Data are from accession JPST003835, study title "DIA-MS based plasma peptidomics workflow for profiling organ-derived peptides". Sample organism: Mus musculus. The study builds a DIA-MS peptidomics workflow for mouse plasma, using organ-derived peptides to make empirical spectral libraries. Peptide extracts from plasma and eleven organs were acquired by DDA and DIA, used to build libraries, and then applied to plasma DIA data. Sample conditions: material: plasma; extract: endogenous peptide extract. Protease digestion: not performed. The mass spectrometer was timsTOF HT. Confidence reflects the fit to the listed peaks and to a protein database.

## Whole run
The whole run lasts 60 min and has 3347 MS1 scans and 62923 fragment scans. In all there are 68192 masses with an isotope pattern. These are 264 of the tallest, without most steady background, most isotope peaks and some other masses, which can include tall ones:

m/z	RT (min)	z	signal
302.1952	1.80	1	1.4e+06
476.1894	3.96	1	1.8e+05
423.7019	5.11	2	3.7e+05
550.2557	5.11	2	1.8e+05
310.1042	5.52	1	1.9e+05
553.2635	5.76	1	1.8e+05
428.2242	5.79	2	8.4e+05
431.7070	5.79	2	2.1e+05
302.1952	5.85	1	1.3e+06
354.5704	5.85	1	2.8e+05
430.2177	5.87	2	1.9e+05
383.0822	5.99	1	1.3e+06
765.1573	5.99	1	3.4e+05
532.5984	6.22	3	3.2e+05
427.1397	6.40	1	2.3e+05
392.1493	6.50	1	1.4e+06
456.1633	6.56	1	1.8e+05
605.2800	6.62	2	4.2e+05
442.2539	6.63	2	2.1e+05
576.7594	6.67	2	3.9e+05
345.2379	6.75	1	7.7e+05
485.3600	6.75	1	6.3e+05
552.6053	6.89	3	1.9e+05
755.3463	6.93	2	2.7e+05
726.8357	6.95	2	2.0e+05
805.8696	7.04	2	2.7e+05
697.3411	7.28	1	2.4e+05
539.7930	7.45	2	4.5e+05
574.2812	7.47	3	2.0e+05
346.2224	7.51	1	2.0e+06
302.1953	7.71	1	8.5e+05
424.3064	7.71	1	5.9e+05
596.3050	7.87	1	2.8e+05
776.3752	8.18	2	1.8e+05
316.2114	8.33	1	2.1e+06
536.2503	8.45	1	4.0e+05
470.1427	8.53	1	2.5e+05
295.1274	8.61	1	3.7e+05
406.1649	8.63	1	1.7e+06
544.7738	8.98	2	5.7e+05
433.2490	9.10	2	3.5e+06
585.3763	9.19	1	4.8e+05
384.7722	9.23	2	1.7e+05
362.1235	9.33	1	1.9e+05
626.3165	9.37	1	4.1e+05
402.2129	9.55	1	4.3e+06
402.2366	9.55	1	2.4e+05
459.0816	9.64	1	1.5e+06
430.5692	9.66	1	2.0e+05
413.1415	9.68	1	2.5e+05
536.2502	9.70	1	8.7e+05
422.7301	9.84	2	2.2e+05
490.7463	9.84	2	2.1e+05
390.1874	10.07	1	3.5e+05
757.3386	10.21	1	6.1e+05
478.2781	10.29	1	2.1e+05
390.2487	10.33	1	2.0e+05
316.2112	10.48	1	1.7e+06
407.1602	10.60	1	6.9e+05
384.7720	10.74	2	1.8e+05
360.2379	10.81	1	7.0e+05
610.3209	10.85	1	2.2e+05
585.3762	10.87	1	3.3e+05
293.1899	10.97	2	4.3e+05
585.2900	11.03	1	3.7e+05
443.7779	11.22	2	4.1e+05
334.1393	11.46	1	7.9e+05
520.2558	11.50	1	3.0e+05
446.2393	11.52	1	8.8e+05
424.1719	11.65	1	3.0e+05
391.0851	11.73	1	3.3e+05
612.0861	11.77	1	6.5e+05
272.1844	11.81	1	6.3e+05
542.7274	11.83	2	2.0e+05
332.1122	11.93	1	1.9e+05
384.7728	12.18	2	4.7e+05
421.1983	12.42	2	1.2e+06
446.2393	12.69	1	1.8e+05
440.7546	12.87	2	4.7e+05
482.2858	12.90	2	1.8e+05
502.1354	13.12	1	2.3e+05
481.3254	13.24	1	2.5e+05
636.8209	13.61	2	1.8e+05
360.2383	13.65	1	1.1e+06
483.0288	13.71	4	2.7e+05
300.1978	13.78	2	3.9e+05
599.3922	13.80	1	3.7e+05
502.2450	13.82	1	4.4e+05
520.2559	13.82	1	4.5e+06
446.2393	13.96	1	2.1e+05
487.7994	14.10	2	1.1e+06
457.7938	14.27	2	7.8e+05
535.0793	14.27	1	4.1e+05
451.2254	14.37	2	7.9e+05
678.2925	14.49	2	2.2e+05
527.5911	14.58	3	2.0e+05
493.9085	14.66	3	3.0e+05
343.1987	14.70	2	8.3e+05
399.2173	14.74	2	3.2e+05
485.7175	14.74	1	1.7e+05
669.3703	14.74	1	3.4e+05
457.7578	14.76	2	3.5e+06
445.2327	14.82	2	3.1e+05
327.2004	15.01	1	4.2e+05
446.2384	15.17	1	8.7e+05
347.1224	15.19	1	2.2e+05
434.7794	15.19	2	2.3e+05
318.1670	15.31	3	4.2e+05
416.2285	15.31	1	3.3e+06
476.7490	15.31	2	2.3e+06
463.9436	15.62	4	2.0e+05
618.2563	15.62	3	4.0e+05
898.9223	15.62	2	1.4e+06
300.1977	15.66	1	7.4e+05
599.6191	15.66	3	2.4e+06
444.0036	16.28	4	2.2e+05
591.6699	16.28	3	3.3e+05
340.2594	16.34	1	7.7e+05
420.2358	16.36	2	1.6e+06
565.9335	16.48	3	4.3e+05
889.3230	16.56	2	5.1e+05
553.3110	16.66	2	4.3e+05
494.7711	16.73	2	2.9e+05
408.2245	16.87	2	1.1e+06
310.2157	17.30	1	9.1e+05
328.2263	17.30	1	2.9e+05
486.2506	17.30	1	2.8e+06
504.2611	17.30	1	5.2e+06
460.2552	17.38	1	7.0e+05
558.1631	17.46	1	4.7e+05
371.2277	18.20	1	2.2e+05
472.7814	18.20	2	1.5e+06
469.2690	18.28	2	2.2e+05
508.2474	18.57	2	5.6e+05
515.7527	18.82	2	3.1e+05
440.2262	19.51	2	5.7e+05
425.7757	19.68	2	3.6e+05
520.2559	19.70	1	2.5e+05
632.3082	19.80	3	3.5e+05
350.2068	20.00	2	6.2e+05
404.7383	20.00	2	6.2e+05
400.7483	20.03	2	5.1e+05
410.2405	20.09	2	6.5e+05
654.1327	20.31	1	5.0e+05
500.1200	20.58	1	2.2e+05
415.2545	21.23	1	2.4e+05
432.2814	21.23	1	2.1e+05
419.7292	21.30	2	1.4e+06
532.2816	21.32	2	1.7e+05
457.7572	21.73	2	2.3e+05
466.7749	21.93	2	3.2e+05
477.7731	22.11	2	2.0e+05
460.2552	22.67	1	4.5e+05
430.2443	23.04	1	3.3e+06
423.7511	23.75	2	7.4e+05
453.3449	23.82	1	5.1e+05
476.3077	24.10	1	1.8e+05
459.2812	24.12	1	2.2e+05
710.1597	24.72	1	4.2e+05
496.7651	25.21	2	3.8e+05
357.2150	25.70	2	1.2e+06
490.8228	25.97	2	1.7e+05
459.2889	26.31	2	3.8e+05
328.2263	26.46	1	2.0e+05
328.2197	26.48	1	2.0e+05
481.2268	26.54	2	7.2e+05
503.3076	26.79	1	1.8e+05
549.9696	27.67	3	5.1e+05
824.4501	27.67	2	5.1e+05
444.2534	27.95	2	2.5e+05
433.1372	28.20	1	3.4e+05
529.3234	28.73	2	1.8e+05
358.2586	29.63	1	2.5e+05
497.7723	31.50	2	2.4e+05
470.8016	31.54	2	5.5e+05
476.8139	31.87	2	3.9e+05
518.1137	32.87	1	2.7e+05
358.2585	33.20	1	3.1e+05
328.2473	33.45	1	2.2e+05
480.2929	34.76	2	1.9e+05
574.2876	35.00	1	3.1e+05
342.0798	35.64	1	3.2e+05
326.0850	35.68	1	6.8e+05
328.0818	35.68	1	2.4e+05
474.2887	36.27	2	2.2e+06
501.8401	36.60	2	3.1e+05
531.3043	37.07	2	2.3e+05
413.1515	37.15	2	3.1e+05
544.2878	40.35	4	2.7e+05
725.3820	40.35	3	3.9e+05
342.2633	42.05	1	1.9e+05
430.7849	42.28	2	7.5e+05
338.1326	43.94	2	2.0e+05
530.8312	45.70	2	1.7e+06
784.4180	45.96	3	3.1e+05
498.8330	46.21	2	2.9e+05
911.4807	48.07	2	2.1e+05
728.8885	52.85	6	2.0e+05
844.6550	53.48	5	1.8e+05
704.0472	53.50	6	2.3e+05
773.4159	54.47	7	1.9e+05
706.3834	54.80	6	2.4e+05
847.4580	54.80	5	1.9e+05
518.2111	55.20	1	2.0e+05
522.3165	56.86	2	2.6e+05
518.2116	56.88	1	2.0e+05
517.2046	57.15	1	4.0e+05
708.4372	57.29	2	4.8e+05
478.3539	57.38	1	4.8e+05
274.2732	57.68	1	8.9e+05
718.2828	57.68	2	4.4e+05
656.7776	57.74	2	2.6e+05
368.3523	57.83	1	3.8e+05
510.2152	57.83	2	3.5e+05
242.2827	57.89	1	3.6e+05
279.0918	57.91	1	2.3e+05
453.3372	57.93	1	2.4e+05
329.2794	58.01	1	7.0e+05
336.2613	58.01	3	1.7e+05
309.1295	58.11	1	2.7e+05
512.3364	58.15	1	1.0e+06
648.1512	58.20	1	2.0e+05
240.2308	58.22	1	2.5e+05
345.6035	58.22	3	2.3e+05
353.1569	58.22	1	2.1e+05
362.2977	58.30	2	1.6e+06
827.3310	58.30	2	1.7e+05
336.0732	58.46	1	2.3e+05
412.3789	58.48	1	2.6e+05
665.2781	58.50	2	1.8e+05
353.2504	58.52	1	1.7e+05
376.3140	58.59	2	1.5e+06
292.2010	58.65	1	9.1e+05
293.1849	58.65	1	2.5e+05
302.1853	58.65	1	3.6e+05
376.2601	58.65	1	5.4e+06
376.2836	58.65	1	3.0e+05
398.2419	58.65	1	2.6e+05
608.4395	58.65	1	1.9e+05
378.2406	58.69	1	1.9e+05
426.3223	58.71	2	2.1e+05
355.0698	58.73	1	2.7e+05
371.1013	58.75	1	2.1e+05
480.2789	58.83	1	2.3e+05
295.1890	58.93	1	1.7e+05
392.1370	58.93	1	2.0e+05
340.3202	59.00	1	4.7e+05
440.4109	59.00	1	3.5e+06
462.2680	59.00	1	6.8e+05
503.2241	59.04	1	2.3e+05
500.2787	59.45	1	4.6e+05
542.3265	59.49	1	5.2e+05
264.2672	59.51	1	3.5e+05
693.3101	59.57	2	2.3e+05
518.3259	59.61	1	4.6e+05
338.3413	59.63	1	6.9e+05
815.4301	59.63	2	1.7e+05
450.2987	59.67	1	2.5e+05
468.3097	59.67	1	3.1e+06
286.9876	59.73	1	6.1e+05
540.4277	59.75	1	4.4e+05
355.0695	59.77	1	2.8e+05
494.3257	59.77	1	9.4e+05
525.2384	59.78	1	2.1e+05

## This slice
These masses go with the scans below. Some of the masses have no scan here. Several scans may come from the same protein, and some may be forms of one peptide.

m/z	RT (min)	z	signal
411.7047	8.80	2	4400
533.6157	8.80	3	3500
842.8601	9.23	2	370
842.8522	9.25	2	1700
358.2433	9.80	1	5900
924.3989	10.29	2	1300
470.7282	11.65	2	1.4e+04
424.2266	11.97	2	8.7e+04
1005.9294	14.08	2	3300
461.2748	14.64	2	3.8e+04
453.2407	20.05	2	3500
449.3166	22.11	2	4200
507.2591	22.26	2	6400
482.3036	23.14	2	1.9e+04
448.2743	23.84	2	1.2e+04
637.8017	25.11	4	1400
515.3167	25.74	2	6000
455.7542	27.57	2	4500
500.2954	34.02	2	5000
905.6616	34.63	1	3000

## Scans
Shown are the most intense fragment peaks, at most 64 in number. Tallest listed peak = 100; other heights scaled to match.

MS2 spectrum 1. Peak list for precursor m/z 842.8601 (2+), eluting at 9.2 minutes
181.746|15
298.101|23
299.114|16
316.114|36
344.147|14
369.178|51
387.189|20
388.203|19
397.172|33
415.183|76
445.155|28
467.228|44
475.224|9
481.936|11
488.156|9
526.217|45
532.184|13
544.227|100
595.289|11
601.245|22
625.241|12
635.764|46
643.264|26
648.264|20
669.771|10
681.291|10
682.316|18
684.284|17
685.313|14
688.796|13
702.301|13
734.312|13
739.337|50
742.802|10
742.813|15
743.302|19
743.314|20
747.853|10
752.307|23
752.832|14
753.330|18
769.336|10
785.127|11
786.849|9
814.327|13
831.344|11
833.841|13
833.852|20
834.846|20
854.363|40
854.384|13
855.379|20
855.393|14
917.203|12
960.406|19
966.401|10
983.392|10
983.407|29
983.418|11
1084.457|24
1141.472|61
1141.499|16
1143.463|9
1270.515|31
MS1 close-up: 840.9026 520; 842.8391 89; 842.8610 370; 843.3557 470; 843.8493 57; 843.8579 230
Rank 1: EADVEGTEDGSQREY [fairly high, 90%]
Labelled peaks:
* 298.10 = b3-18
* 316.11 = b3
* 344.15 = int DVE
* 387.19 = a4
* 397.17 = b4-18
* 415.18 = b4
* 467.23 = y3
* 526.22 = b5-18
* 544.23 = b5
* 595.29 = y4
* 601.25 = b6
* 635.76 = y11^2+
* 682.32 = y5
* 684.28 = b7-18
* 702.30 = b7
* 739.34 = y6
* 742.81 = y13^2+
* 743.30 = b14-18^2+
* 743.31 = y13^2+ iso1
* 752.31 = b14^2+
* 831.34 = b8
* 833.84 = precursor-18^2+
* 854.36 = y7
* 983.41 = y8
* 1084.46 = y9
* 1141.47 = y10
* 1270.52 = y11

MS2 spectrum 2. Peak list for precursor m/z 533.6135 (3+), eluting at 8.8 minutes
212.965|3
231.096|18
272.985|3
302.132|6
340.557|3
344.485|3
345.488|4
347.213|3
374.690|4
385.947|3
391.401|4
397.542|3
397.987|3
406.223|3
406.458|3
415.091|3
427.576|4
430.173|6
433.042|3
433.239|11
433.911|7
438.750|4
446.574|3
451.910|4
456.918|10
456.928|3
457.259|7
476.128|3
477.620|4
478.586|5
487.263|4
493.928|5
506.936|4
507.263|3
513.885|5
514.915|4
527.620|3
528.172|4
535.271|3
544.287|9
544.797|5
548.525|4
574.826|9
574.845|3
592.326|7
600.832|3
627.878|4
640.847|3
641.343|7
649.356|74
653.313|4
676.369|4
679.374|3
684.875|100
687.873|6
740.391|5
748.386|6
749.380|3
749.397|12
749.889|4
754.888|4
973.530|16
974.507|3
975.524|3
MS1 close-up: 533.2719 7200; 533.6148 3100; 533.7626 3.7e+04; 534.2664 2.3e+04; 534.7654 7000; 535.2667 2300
Rank 1: TEAPLNPKANREKM [high, 99%]
Labelled peaks:
* 231.10 = b2
* 302.13 = b3
* 374.69 = y6^2+
* 433.24 = y11^3+
* 456.92 = y12^3+
* 487.26 = y8^2+
* 527.62 = precursor-18^3+
* 544.29 = y9^2+
* 592.33 = y10-17^2+
* 600.83 = y10^2+
* 640.85 = y11-17^2+
* 649.36 = y11^2+
* 676.37 = y12-17^2+
* 684.88 = y12^2+
* 740.39 = y13-18^2+
* 748.39 = y6
* 749.40 = y13^2+
* 973.53 = y8

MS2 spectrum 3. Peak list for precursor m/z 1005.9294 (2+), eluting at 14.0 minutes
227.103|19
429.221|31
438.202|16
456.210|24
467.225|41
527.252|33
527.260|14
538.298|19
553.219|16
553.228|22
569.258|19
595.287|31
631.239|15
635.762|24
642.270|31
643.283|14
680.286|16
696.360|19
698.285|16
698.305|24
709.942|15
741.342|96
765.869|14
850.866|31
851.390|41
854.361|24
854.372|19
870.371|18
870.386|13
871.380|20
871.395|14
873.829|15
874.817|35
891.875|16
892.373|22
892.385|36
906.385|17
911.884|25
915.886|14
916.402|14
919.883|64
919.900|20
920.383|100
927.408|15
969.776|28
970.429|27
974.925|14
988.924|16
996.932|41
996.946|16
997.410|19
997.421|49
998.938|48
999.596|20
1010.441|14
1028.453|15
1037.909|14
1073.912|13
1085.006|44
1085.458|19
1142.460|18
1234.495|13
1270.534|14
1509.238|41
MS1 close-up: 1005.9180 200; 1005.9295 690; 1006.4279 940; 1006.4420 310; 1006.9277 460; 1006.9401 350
Against scan 1, this peptide measures about 326.14 Da heavier. The peaks in common include scan 1's y3, y4, y7, y11 and y11^2+. Shifted by that mass: that scan's b7 to 1028.45 (b11 here).
Rank 1: ATGPEADVEGTEDGSQREY [high, 99%]
Labelled peaks:
* 429.22 = int GSQR
* 438.20 = b5-18
* 456.21 = b5
* 467.23 = y3
* 527.25 = b6
* 595.29 = y4
* 635.76 = y11^2+
* 642.27 = b7
* 741.34 = b8
* 850.87 = b17^2+
* 854.36 = y7
* 870.39 = b9
* 871.40 = b9 iso1
* 906.39 = b18-18^2+
* 919.88 = y17^2+
* 920.38 = y17^2+ iso1
* 927.41 = b10
* 970.43 = y18^2+
* 996.93 = precursor-18^2+
* 997.42 = precursor-17^2+
* 1010.44 = b11-18
* 1028.45 = b11
* 1270.53 = y11

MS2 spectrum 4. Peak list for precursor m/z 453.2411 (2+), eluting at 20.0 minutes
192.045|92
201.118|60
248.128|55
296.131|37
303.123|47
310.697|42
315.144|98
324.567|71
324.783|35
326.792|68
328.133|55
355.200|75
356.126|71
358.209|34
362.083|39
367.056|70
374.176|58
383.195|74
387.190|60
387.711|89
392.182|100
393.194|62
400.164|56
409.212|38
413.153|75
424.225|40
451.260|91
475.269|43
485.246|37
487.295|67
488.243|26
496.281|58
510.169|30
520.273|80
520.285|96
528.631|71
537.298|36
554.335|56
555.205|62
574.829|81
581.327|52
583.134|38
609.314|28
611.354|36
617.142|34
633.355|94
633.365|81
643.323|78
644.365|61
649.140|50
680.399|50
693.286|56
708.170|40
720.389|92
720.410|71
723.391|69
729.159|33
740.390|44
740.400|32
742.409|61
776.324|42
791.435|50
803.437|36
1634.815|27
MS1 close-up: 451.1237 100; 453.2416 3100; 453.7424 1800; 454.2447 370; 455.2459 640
Rank 1: GGASLKPEF [high, 99%]
Labelled peaks:
* 374.18 = y3-18
* 387.71 = y7-17^2+
* 392.18 = y3
* 496.28 = b6-18
* 520.27 = y4
* 611.35 = b7
* 633.37 = y5
* 720.39 = y6
* 740.39 = b8
* 791.44 = y7

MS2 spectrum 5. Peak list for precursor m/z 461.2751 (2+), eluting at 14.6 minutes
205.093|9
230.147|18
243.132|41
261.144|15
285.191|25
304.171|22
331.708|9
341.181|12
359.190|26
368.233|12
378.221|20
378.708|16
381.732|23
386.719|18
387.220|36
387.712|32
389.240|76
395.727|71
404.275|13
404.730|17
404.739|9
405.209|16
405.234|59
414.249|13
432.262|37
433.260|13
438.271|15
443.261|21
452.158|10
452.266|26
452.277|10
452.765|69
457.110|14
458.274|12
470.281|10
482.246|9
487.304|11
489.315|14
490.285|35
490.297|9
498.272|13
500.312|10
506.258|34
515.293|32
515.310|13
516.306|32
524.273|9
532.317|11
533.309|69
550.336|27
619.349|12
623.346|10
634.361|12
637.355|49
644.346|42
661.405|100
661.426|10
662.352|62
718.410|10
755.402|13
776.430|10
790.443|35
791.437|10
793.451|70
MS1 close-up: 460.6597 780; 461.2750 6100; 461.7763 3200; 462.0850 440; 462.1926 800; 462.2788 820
Rank 1: KGVFTKEL [high, 99%]
Labelled peaks:
* 243.13 = y2-18
* 261.14 = y2
* 285.19 = b3
* 341.18 = int TKE-18
* 359.19 = int TKE
* 386.72 = b7-18^2+
* 387.22 = b7-17^2+
* 389.24 = y3
* 395.73 = b7^2+
* 414.25 = b4-18
* 432.26 = b4
* 452.27 = precursor-18^2+
* 452.77 = precursor-17^2+
* 490.29 = y4
* 506.26 = int FTKE
* 515.29 = b5-18
* 533.31 = b5
* 619.35 = y5-18
* 637.36 = y5
* 661.41 = b6
* 718.41 = y6-18
* 776.43 = y7-17
* 790.44 = b7
* 793.45 = y7

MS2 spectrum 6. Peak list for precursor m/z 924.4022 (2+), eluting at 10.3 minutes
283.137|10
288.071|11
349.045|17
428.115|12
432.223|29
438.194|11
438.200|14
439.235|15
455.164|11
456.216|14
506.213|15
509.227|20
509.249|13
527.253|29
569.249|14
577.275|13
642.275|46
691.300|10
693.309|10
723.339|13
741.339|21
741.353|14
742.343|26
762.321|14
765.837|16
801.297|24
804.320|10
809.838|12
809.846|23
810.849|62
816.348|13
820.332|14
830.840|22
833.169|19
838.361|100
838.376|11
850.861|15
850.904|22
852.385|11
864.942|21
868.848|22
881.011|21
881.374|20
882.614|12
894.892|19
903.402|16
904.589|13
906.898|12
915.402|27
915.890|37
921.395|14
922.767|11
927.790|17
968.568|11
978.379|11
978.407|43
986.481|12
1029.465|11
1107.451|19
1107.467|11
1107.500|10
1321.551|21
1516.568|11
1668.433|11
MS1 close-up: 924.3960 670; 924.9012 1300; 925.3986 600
Against scan 3, the neutral mass is about 163.05 Da lighter. Shared peaks include scan 3's b5, b6, b7, b8 and b17^2+. Shifted by that mass, divided by the ion's charge: that scan's y4 to 432.22 (y3 here), y7 to 691.30 (y6 here), y17^2+ to 838.36 (y16^2+ here).
Rank 1: ATGPEADVEGTEDGSQRE [high, 99%]
Labelled peaks:
* 432.22 = y3
* 438.20 = b5-18
* 456.22 = b5
* 509.23 = b6-18
* 527.25 = b6
* 642.28 = b7
* 691.30 = y6
* 723.34 = b8-18
* 741.34 = b8
* 809.85 = y15^2+
* 820.33 = y7
* 838.36 = y16^2+
* 850.86 = b17^2+
* 852.39 = b9-18
* 915.40 = precursor-18^2+
* 915.89 = precursor-17^2+
* 921.40 = y8
* 978.41 = y9
* 1107.45 = y10
* 1321.55 = y12

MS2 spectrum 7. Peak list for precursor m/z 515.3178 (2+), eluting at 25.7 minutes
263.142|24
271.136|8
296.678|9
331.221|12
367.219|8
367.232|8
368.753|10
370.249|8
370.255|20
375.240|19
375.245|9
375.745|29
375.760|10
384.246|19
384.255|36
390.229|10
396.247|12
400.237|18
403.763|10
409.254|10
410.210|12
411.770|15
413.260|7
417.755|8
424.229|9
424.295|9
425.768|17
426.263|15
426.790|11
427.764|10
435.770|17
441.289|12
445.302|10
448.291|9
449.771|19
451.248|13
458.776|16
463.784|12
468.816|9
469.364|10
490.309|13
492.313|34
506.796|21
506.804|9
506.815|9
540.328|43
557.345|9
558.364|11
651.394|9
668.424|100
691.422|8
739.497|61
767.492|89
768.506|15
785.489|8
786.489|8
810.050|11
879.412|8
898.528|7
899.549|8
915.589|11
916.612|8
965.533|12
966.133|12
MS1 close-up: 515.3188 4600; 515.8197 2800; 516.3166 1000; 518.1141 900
Rank 1: NGVRLKVML [high, 99%]
Labelled peaks:
* 263.14 = y2
* 271.14 = b3
* 375.25 = b7-18^2+
* 384.25 = b7^2+
* 410.21 = b4-17
* 449.77 = b8^2+
* 490.31 = y4
* 506.80 = precursor-17^2+
* 540.33 = b5
* 651.39 = b6-17
* 668.42 = b6
* 739.50 = a7
* 767.49 = b7
* 898.53 = b8
* 915.59 = y8

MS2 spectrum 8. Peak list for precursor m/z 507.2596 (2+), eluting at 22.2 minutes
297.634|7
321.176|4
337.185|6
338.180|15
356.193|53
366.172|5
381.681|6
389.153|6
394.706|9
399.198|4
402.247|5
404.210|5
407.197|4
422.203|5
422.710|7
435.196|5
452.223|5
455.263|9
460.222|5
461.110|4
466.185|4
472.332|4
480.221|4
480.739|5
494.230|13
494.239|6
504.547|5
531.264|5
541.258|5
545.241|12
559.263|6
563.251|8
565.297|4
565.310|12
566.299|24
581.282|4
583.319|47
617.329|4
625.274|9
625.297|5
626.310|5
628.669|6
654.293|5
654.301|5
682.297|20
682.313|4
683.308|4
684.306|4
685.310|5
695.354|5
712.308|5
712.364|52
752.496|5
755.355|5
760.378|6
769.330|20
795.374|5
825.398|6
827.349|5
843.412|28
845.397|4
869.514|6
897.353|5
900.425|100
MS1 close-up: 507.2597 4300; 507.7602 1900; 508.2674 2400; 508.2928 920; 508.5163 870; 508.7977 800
Rank 1: LGMEQVHSL [high, 99%]
Labelled peaks:
* 338.18 = y3-18
* 356.19 = y3
* 422.20 = y7^2+
* 452.22 = int QVHS
* 455.26 = y4
* 494.24 = int EQVH
* 531.26 = a5
* 559.26 = b5
* 565.31 = y5-18
* 566.30 = y5-17
* 583.32 = y5
* 712.36 = y6
* 795.37 = b7
* 825.40 = y7-18
* 843.41 = y7
* 900.43 = y8

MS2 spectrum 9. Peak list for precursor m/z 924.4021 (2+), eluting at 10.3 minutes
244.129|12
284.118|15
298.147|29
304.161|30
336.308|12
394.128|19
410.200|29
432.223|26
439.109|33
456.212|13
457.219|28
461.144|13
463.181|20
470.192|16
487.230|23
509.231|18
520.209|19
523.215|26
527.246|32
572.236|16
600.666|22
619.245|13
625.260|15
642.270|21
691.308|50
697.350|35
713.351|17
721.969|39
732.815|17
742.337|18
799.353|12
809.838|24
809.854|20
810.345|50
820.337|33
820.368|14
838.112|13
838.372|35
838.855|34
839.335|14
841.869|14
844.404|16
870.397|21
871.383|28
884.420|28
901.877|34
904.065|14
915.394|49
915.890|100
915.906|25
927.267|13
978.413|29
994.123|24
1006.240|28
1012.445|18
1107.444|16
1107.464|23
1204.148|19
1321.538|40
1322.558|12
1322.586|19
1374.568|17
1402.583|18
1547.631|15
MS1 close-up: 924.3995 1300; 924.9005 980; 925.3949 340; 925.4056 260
Same precursor as scan 6 and at about the same time. Shared peaks include that scan's y3, y6, y7, y9, y10, y12, y15^2+ and y16^2+.
Rank 1: ATGPEADVEGTEDGSQRE [high, 99%]
Labelled peaks:
* 304.16 = y2
* 432.22 = y3
* 456.21 = b5
* 509.23 = b6-18
* 527.25 = b6
* 642.27 = b7
* 691.31 = y6
* 809.84 = y15^2+
* 820.34 = y7
* 838.37 = y16^2+
* 841.87 = b17-18^2+
* 870.40 = b9
* 915.39 = precursor-18^2+
* 915.89 = precursor-17^2+
* 978.41 = y9
* 1107.46 = y10
* 1321.54 = y12
* 1374.57 = y13-18

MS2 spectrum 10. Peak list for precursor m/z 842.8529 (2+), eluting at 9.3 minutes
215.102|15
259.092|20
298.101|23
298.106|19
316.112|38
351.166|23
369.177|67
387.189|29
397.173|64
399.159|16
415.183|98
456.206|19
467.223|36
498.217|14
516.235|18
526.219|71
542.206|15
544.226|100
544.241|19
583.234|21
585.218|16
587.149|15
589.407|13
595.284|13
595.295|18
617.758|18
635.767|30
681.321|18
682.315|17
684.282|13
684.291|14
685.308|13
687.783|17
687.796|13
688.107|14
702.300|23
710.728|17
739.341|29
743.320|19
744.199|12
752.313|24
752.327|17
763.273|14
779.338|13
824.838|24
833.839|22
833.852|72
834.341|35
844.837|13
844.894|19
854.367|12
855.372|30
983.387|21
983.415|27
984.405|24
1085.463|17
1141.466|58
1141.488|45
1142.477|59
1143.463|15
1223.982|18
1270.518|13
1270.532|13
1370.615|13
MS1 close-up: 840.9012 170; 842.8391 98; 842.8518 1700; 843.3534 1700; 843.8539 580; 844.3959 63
The same precursor as scan 1 and at about the same time. Shared peaks include that scan's y4, y5, y6, y7, y8, y10, y11 and y11^2+.
Rank 1: EADVEGTEDGSQREY [high, 99%]
Labelled peaks:
* 215.10 = int DV
* 298.10 = b3-18
* 316.11 = b3
* 387.19 = a4
* 397.17 = b4-18
* 415.18 = b4
* 467.22 = y3
* 516.24 = a5
* 526.22 = b5-18
* 544.23 = b5
* 583.23 = b6-18
* 595.28 = y4
* 635.77 = y11^2+
* 682.32 = y5
* 684.28 = b7-18
* 685.31 = y12^2+
* 687.80 = b13^2+
* 702.30 = b7
* 739.34 = y6
* 743.32 = b14-18^2+
* 752.31 = b14^2+
* 833.84 = precursor-18^2+
* 834.34 = precursor-17^2+
* 854.37 = y7
* 983.42 = y8
* 1141.47 = y10
* 1142.48 = y10 iso1
* 1270.52 = y11

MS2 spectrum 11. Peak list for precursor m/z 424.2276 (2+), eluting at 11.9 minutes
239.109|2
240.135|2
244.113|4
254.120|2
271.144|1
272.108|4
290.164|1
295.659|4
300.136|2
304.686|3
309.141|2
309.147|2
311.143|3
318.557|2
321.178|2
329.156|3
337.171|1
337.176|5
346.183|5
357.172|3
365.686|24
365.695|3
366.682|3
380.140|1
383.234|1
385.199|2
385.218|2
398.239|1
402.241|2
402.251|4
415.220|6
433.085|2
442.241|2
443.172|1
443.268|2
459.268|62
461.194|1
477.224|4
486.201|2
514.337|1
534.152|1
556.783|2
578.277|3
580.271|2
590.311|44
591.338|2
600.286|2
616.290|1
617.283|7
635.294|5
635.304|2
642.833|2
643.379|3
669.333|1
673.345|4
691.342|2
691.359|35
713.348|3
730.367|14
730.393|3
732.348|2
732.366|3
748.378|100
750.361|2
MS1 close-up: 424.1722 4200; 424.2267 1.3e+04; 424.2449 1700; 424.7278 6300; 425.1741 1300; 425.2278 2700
Rank 1: VGTMGNRL [high, 99%]
Labelled peaks:
* 240.14 = b3-18
* 295.66 = y5^2+
* 337.18 = y6-18^2+
* 346.18 = y6^2+
* 365.69 = y7-18^2+
* 385.22 = y3-17
* 415.22 = precursor-18^2+
* 442.24 = y4-17
* 459.27 = y4
* 590.31 = y5
* 673.35 = y6-18
* 691.36 = y6
* 730.37 = y7-18
* 748.38 = y7

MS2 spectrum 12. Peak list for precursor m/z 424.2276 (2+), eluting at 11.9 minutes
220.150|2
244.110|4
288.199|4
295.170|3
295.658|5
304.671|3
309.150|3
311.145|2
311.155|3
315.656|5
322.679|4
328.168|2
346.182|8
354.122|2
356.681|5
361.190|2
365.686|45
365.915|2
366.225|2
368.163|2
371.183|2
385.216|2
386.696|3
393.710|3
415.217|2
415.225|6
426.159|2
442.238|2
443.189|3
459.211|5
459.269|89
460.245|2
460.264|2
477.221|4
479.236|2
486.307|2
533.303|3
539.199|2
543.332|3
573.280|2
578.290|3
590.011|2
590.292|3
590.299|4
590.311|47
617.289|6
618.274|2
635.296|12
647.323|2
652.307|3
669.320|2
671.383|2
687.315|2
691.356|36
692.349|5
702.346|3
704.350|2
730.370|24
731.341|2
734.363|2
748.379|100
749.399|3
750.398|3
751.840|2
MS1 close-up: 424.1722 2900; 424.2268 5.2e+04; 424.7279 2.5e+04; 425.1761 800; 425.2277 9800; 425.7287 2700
The same precursor as scan 11 and at about the same time. Shared peaks include that scan's y4, y5, y5^2+, y6, y6^2+ and y7.
Rank 1: VGTMGNRL [high, 99%]
Labelled peaks:
* 295.66 = y5^2+
* 346.18 = y6^2+
* 365.69 = y7-18^2+
* 385.22 = y3-17
* 415.23 = precursor-18^2+
* 442.24 = y4-17
* 459.21 = int MGNR
* 459.27 = y4
* 573.28 = y5-17
* 590.31 = y5
* 691.36 = y6
* 730.37 = y7-18
* 748.38 = y7

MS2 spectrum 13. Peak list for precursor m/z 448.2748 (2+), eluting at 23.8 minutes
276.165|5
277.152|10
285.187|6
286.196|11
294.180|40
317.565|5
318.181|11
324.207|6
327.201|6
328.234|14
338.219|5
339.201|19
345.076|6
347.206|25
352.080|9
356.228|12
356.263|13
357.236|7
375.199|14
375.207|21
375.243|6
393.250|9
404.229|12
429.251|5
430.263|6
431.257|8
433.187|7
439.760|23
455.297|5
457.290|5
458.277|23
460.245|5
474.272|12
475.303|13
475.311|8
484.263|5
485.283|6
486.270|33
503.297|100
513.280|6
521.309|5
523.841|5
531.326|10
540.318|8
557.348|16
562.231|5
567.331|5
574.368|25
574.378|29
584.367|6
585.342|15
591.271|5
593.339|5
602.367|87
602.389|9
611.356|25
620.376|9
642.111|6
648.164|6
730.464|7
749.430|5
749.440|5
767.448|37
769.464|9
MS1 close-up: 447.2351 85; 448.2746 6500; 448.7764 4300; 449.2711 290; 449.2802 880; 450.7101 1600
Rank 1: KGVAFVKF [high, 99%]
Labelled peaks:
* 277.15 = y2-17
* 285.19 = b3
* 294.18 = y2
* 318.18 = int VAF
* 328.23 = a4
* 338.22 = b4-18
* 339.20 = b4-17
* 347.21 = y6-17^2+
* 356.23 = b4
* 393.25 = y3
* 439.76 = precursor-17^2+
* 475.30 = a5
* 485.28 = b5-18
* 486.27 = b5-17
* 503.30 = b5
* 540.32 = y4
* 574.37 = a6
* 585.34 = b6-17
* 602.37 = b6
* 611.36 = y5
* 730.46 = b7
* 767.45 = y7

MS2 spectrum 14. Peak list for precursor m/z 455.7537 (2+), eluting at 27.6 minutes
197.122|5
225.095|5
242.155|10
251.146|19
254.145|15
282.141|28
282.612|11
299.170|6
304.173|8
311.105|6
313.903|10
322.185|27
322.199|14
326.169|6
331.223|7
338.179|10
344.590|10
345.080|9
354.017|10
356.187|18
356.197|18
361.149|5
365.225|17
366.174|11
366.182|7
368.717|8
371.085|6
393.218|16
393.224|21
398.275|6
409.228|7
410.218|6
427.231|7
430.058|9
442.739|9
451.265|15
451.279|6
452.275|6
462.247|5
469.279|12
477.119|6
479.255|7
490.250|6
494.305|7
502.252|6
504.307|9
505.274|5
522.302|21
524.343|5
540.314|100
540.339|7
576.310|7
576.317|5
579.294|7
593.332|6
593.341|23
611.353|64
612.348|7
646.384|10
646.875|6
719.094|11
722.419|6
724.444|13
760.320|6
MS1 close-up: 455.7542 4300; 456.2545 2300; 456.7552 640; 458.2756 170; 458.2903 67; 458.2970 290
Rank 1: EGLAALHSL [high, 99%]
Labelled peaks:
* 282.14 = b3-18
* 338.18 = y3-18
* 356.20 = y3
* 393.22 = int AALH
* 451.27 = y4-18
* 469.28 = y4
* 522.30 = y5-18
* 540.31 = y5
* 593.34 = y6-18
* 611.35 = y6
* 724.44 = y7

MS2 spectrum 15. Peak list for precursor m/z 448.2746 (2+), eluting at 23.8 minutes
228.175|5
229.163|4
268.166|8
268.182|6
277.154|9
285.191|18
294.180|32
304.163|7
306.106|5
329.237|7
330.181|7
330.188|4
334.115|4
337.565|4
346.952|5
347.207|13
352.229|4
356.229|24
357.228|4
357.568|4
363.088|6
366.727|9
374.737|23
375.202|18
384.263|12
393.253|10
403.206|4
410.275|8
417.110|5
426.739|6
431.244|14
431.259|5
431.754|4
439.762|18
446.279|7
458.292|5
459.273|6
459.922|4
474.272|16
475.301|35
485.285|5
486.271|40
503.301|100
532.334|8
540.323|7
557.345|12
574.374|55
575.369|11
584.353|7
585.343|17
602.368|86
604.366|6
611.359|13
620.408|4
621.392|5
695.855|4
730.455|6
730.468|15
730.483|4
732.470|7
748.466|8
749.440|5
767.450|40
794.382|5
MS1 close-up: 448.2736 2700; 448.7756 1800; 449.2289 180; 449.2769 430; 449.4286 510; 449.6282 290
The same precursor as scan 13 and at about the same time. Shared peaks include scan 13's b5, b6, b7, y2, y3, y4, y5 and y7.
Rank 1: KGVAFVKF [high, 99%]
Labelled peaks:
* 268.17 = b3-17
* 277.15 = y2-17
* 285.19 = b3
* 294.18 = y2
* 347.21 = y6-17^2+
* 356.23 = b4
* 357.23 = b7-17^2+
* 375.20 = int GVAF
* 393.25 = y3
* 439.76 = precursor-17^2+
* 446.28 = int AFVK
* 475.30 = a5
* 485.29 = b5-18
* 486.27 = b5-17
* 503.30 = b5
* 540.32 = y4
* 574.37 = a6
* 584.35 = b6-18
* 585.34 = b6-17
* 602.37 = b6
* 611.36 = y5
* 730.46 = b7
* 767.45 = y7

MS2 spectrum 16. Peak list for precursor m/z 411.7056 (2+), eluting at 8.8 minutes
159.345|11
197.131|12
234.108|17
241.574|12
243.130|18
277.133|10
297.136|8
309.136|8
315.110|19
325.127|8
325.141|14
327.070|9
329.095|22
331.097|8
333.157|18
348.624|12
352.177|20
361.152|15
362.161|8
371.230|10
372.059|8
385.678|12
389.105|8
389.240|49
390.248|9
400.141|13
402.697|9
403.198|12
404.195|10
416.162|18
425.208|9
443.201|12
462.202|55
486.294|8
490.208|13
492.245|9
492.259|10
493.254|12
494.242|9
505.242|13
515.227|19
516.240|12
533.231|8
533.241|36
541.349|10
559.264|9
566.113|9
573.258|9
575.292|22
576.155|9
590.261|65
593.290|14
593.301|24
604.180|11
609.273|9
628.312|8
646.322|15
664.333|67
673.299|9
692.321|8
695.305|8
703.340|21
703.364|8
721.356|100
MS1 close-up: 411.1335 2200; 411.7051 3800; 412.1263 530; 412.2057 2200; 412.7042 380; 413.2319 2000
Rank 1: TGATCKEL [high, 98%]
Labelled peaks:
* 333.16 = int TCK
* 352.18 = y7-18^2+
* 361.15 = int CKE
* 371.23 = y3-18
* 389.24 = y3
* 402.70 = precursor-18^2+
* 404.20 = int ATCK
* 416.16 = b5-18
* 462.20 = int TCKE
* 492.25 = y4
* 575.29 = y5-18
* 593.30 = y5
* 646.32 = y6-18
* 664.33 = y6
* 673.30 = b7-18
* 703.34 = y7-18
* 721.36 = y7

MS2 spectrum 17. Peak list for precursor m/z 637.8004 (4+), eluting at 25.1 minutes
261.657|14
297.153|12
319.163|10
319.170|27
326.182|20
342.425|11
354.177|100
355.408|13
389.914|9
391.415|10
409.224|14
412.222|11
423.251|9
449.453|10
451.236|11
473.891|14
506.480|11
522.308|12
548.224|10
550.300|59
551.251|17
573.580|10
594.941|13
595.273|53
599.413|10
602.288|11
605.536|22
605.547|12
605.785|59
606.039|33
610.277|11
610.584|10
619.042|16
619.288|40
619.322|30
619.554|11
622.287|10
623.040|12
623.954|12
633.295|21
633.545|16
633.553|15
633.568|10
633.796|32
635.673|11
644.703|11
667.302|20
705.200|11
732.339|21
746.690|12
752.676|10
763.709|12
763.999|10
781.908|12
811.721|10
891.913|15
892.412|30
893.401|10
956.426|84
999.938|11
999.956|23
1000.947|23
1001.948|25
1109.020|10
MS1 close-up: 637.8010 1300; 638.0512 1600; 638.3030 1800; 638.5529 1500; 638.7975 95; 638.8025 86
Rank 1: ERVAYERGEEPGKSCGYSVRFE [low, 60%]
Labelled peaks:
* 319.17 = y5^2+
* 412.22 = int EPGK
* 451.24 = y3
* 550.30 = y4
* 605.55 = y21^4+
* 619.32 = b5
* 633.55 = precursor-17^4+
* 633.80 = precursor-17^4+ iso1
* 891.91 = y16-18^2+
* 892.41 = y16-17^2+
* 999.96 = b18^2+

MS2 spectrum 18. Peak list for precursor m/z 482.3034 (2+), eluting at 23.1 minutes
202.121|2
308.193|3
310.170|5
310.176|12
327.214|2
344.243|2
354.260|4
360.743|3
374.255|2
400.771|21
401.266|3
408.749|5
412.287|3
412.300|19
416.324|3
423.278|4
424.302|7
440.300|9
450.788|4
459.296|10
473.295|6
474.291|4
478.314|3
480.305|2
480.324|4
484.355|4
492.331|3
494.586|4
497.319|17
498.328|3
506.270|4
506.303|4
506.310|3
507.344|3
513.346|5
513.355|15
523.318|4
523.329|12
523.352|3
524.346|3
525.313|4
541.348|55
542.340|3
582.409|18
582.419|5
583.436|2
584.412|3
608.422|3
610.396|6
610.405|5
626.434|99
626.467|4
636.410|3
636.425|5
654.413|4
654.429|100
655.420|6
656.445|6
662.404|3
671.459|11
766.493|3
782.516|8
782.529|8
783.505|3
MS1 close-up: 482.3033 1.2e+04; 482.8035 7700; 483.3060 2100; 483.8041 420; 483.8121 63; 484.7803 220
Rank 1: RGILTLKY [fairly high, 85%]
Labelled peaks:
* 310.18 = y2
* 327.21 = b3
* 412.30 = a4
* 423.28 = b4-17
* 440.30 = b4
* 473.30 = precursor-18^2+
* 506.30 = y4-18
* 513.36 = a5
* 523.33 = b5-18
* 541.35 = b5
* 626.43 = a6
* 636.43 = b6-18
* 654.43 = b6
* 782.53 = b7

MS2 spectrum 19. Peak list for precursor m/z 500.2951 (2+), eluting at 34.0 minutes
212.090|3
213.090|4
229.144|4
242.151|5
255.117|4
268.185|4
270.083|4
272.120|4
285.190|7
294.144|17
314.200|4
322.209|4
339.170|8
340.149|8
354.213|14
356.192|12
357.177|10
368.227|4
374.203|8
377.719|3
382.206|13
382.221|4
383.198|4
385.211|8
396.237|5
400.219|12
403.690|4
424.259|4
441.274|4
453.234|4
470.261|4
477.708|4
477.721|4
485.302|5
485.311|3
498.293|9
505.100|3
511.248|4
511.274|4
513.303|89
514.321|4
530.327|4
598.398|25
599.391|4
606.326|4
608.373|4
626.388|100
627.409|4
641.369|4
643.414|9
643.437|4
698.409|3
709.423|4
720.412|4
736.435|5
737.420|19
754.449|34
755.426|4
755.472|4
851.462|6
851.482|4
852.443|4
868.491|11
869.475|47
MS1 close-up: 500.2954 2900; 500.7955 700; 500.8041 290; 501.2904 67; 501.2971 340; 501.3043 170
Rank 1: KGVDLLQNL [high, 99%]
Labelled peaks:
* 242.15 = int LQ
* 285.19 = b3
* 356.19 = y3-18
* 357.18 = y3-17
* 374.20 = y3
* 382.21 = b4-18
* 383.20 = b4-17
* 385.21 = int GVDL
* 400.22 = b4
* 441.27 = int VDLL
* 470.26 = y4-17
* 485.31 = a5
* 513.30 = b5
* 608.37 = b6-18
* 626.39 = b6
* 736.44 = b7-18
* 737.42 = b7-17
* 754.45 = b7
* 851.46 = b8-17
* 868.49 = b8

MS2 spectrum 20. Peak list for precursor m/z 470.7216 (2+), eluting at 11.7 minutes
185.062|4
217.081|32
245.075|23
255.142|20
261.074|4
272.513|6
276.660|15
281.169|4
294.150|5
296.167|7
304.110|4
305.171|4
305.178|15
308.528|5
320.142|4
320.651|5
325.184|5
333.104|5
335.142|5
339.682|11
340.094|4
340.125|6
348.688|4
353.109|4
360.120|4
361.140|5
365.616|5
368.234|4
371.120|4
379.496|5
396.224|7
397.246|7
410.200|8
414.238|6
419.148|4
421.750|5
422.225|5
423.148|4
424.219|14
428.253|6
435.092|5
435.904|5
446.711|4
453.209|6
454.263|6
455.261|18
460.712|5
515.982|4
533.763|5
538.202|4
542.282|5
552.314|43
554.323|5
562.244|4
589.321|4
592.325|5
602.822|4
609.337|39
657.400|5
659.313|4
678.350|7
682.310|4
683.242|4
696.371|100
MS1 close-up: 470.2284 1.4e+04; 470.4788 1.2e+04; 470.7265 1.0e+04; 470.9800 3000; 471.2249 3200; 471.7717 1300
Rank 1: DESGPSIVH [fairly high, 95%]
Labelled peaks:
* 217.08 = a2
* 245.08 = b2
* 255.14 = y2
* 276.66 = y5^2+
* 296.17 = y6-18^2+
* 304.11 = a3
* 305.17 = y6^2+
* 339.68 = y7-18^2+
* 348.69 = y7^2+
* 368.23 = y3
* 371.12 = b4-18
* 397.25 = int PSIV
* 455.26 = y4
* 552.31 = y5
* 609.34 = y6
* 678.35 = y7-18
* 696.37 = y7

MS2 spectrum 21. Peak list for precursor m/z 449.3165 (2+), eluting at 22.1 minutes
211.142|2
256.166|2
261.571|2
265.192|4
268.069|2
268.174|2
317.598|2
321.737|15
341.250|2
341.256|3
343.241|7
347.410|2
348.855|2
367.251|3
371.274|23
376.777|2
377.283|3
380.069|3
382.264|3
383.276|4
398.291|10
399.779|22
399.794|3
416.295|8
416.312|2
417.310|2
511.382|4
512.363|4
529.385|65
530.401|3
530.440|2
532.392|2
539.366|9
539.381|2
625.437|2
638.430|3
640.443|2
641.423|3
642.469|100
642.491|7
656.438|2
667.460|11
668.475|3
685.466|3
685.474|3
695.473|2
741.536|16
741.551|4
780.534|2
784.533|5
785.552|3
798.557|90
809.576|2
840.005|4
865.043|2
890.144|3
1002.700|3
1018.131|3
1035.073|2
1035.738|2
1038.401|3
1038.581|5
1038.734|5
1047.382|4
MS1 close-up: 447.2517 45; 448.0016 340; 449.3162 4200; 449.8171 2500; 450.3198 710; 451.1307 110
Rank 1: VGVLLRKL [fairly high, 95%]
Labelled peaks:
* 256.17 = b3
* 265.19 = y4^2+
* 321.74 = y5^2+
* 371.27 = y6^2+
* 383.28 = int LLR
* 399.78 = y7^2+
* 416.30 = y3
* 512.36 = y4-17
* 529.39 = y4
* 625.44 = y5-17
* 638.43 = b6
* 642.47 = y5
* 741.54 = y6
* 798.56 = y7

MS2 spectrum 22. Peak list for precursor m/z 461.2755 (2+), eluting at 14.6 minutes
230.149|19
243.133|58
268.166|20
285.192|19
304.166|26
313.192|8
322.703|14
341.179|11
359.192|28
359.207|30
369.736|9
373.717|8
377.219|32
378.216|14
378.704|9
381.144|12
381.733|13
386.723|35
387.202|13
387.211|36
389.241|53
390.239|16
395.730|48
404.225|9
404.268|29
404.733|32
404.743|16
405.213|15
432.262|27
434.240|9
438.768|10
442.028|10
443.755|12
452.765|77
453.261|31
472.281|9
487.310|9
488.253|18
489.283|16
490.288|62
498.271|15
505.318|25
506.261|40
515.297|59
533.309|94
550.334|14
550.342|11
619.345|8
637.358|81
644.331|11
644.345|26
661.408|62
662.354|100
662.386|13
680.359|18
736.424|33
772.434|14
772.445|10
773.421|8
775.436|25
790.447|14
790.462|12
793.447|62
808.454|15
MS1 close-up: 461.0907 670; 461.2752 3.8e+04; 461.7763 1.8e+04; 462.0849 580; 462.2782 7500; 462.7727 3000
The same precursor as scan 5 and at about the same time. Recurring here: scan 5's b5, b6, b7, b7^2+, y3, y4, y5 and y7.
Rank 1: KGVFTKEL [high, 99%]
Labelled peaks:
* 230.15 = int TK
* 243.13 = y2-18
* 268.17 = b3-17
* 285.19 = b3
* 304.17 = int GVF
* 359.19 = int TKE
* 359.21 = int FTK-18
* 377.22 = int FTK
* 386.72 = b7-18^2+
* 387.21 = b7-17^2+
* 389.24 = y3
* 395.73 = b7^2+
* 404.27 = a4
* 405.21 = int GVFT
* 432.26 = b4
* 452.77 = precursor-17^2+
* 472.28 = y4-18
* 490.29 = y4
* 505.32 = a5
* 506.26 = int FTKE
* 515.30 = b5-18
* 533.31 = b5
* 619.35 = y5-18
* 637.36 = y5
* 661.41 = b6
* 736.42 = y6
* 772.43 = b7-18
* 773.42 = b7-17
* 775.44 = y7-18
* 790.45 = b7
* 793.45 = y7

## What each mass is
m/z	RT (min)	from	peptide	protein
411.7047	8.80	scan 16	TGATCKEL	Tpi1
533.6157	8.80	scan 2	TEAPLNPKANREKM	Actg1 (or a close relative)
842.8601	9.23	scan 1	EADVEGTEDGSQREY	Angptl2
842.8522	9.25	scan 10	EADVEGTEDGSQREY	Angptl2
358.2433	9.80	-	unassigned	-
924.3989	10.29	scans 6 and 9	ATGPEADVEGTEDGSQRE	Angptl2
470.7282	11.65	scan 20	DESGPSIVH	Actg1 (or a close relative)
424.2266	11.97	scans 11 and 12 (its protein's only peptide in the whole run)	VGTMGNRL	Aldob (rests on one peptide)
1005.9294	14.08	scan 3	ATGPEADVEGTEDGSQREY	Angptl2
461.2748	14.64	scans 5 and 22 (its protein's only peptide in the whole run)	KGVFTKEL	Prdx6 (rests on one peptide)
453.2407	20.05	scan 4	GGASLKPEF	Tpi1
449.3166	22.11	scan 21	VGVLLRKL	Dhx9
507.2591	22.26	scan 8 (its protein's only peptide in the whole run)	LGMEQVHSL	Ly6e (rests on one peptide)
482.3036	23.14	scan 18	RGILTLKY	Actg1 (or a close relative)
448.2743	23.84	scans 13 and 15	KGVAFVKF	Rbm45
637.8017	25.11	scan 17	ERVAYERGEEPGKSCGYSVRFE (uncertain)	Dhx9, if the peptide is right
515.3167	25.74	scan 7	NGVRLKVML	Rbm45
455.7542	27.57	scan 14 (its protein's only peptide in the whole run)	EGLAALHSL	Mms19 (rests on one peptide)
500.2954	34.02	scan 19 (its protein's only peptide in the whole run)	KGVDLLQNL	Asap1 (or a close relative) (rests on one peptide)
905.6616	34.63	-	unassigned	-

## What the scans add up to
- Scans 1, 3, 6, 9 and 10: 3 peptides of Angiopoietin-related protein 2 (Angptl2, Q9R045). These scans cover residues 20-38 of its 493 residues.
- Scans 2, 18 and 20: 3 peptides of Actin, cytoplasmic 2 (Actg1, P63260). These scans cover residues 62-69, 106-119 and 363-371 of its 375 residues. Each could also come from a close relative.
- Scans 4 and 16: 2 peptides of Triosephosphate isomerase (Tpi1, P17751). These scans cover residues 214-221 and 233-241 of its 249 residues.
- Scans 7, 13 and 15: 2 peptides of RNA-binding protein 45 (Rbm45, Q8BHN5). These scans cover residues 66-73 and 453-461 of its 476 residues.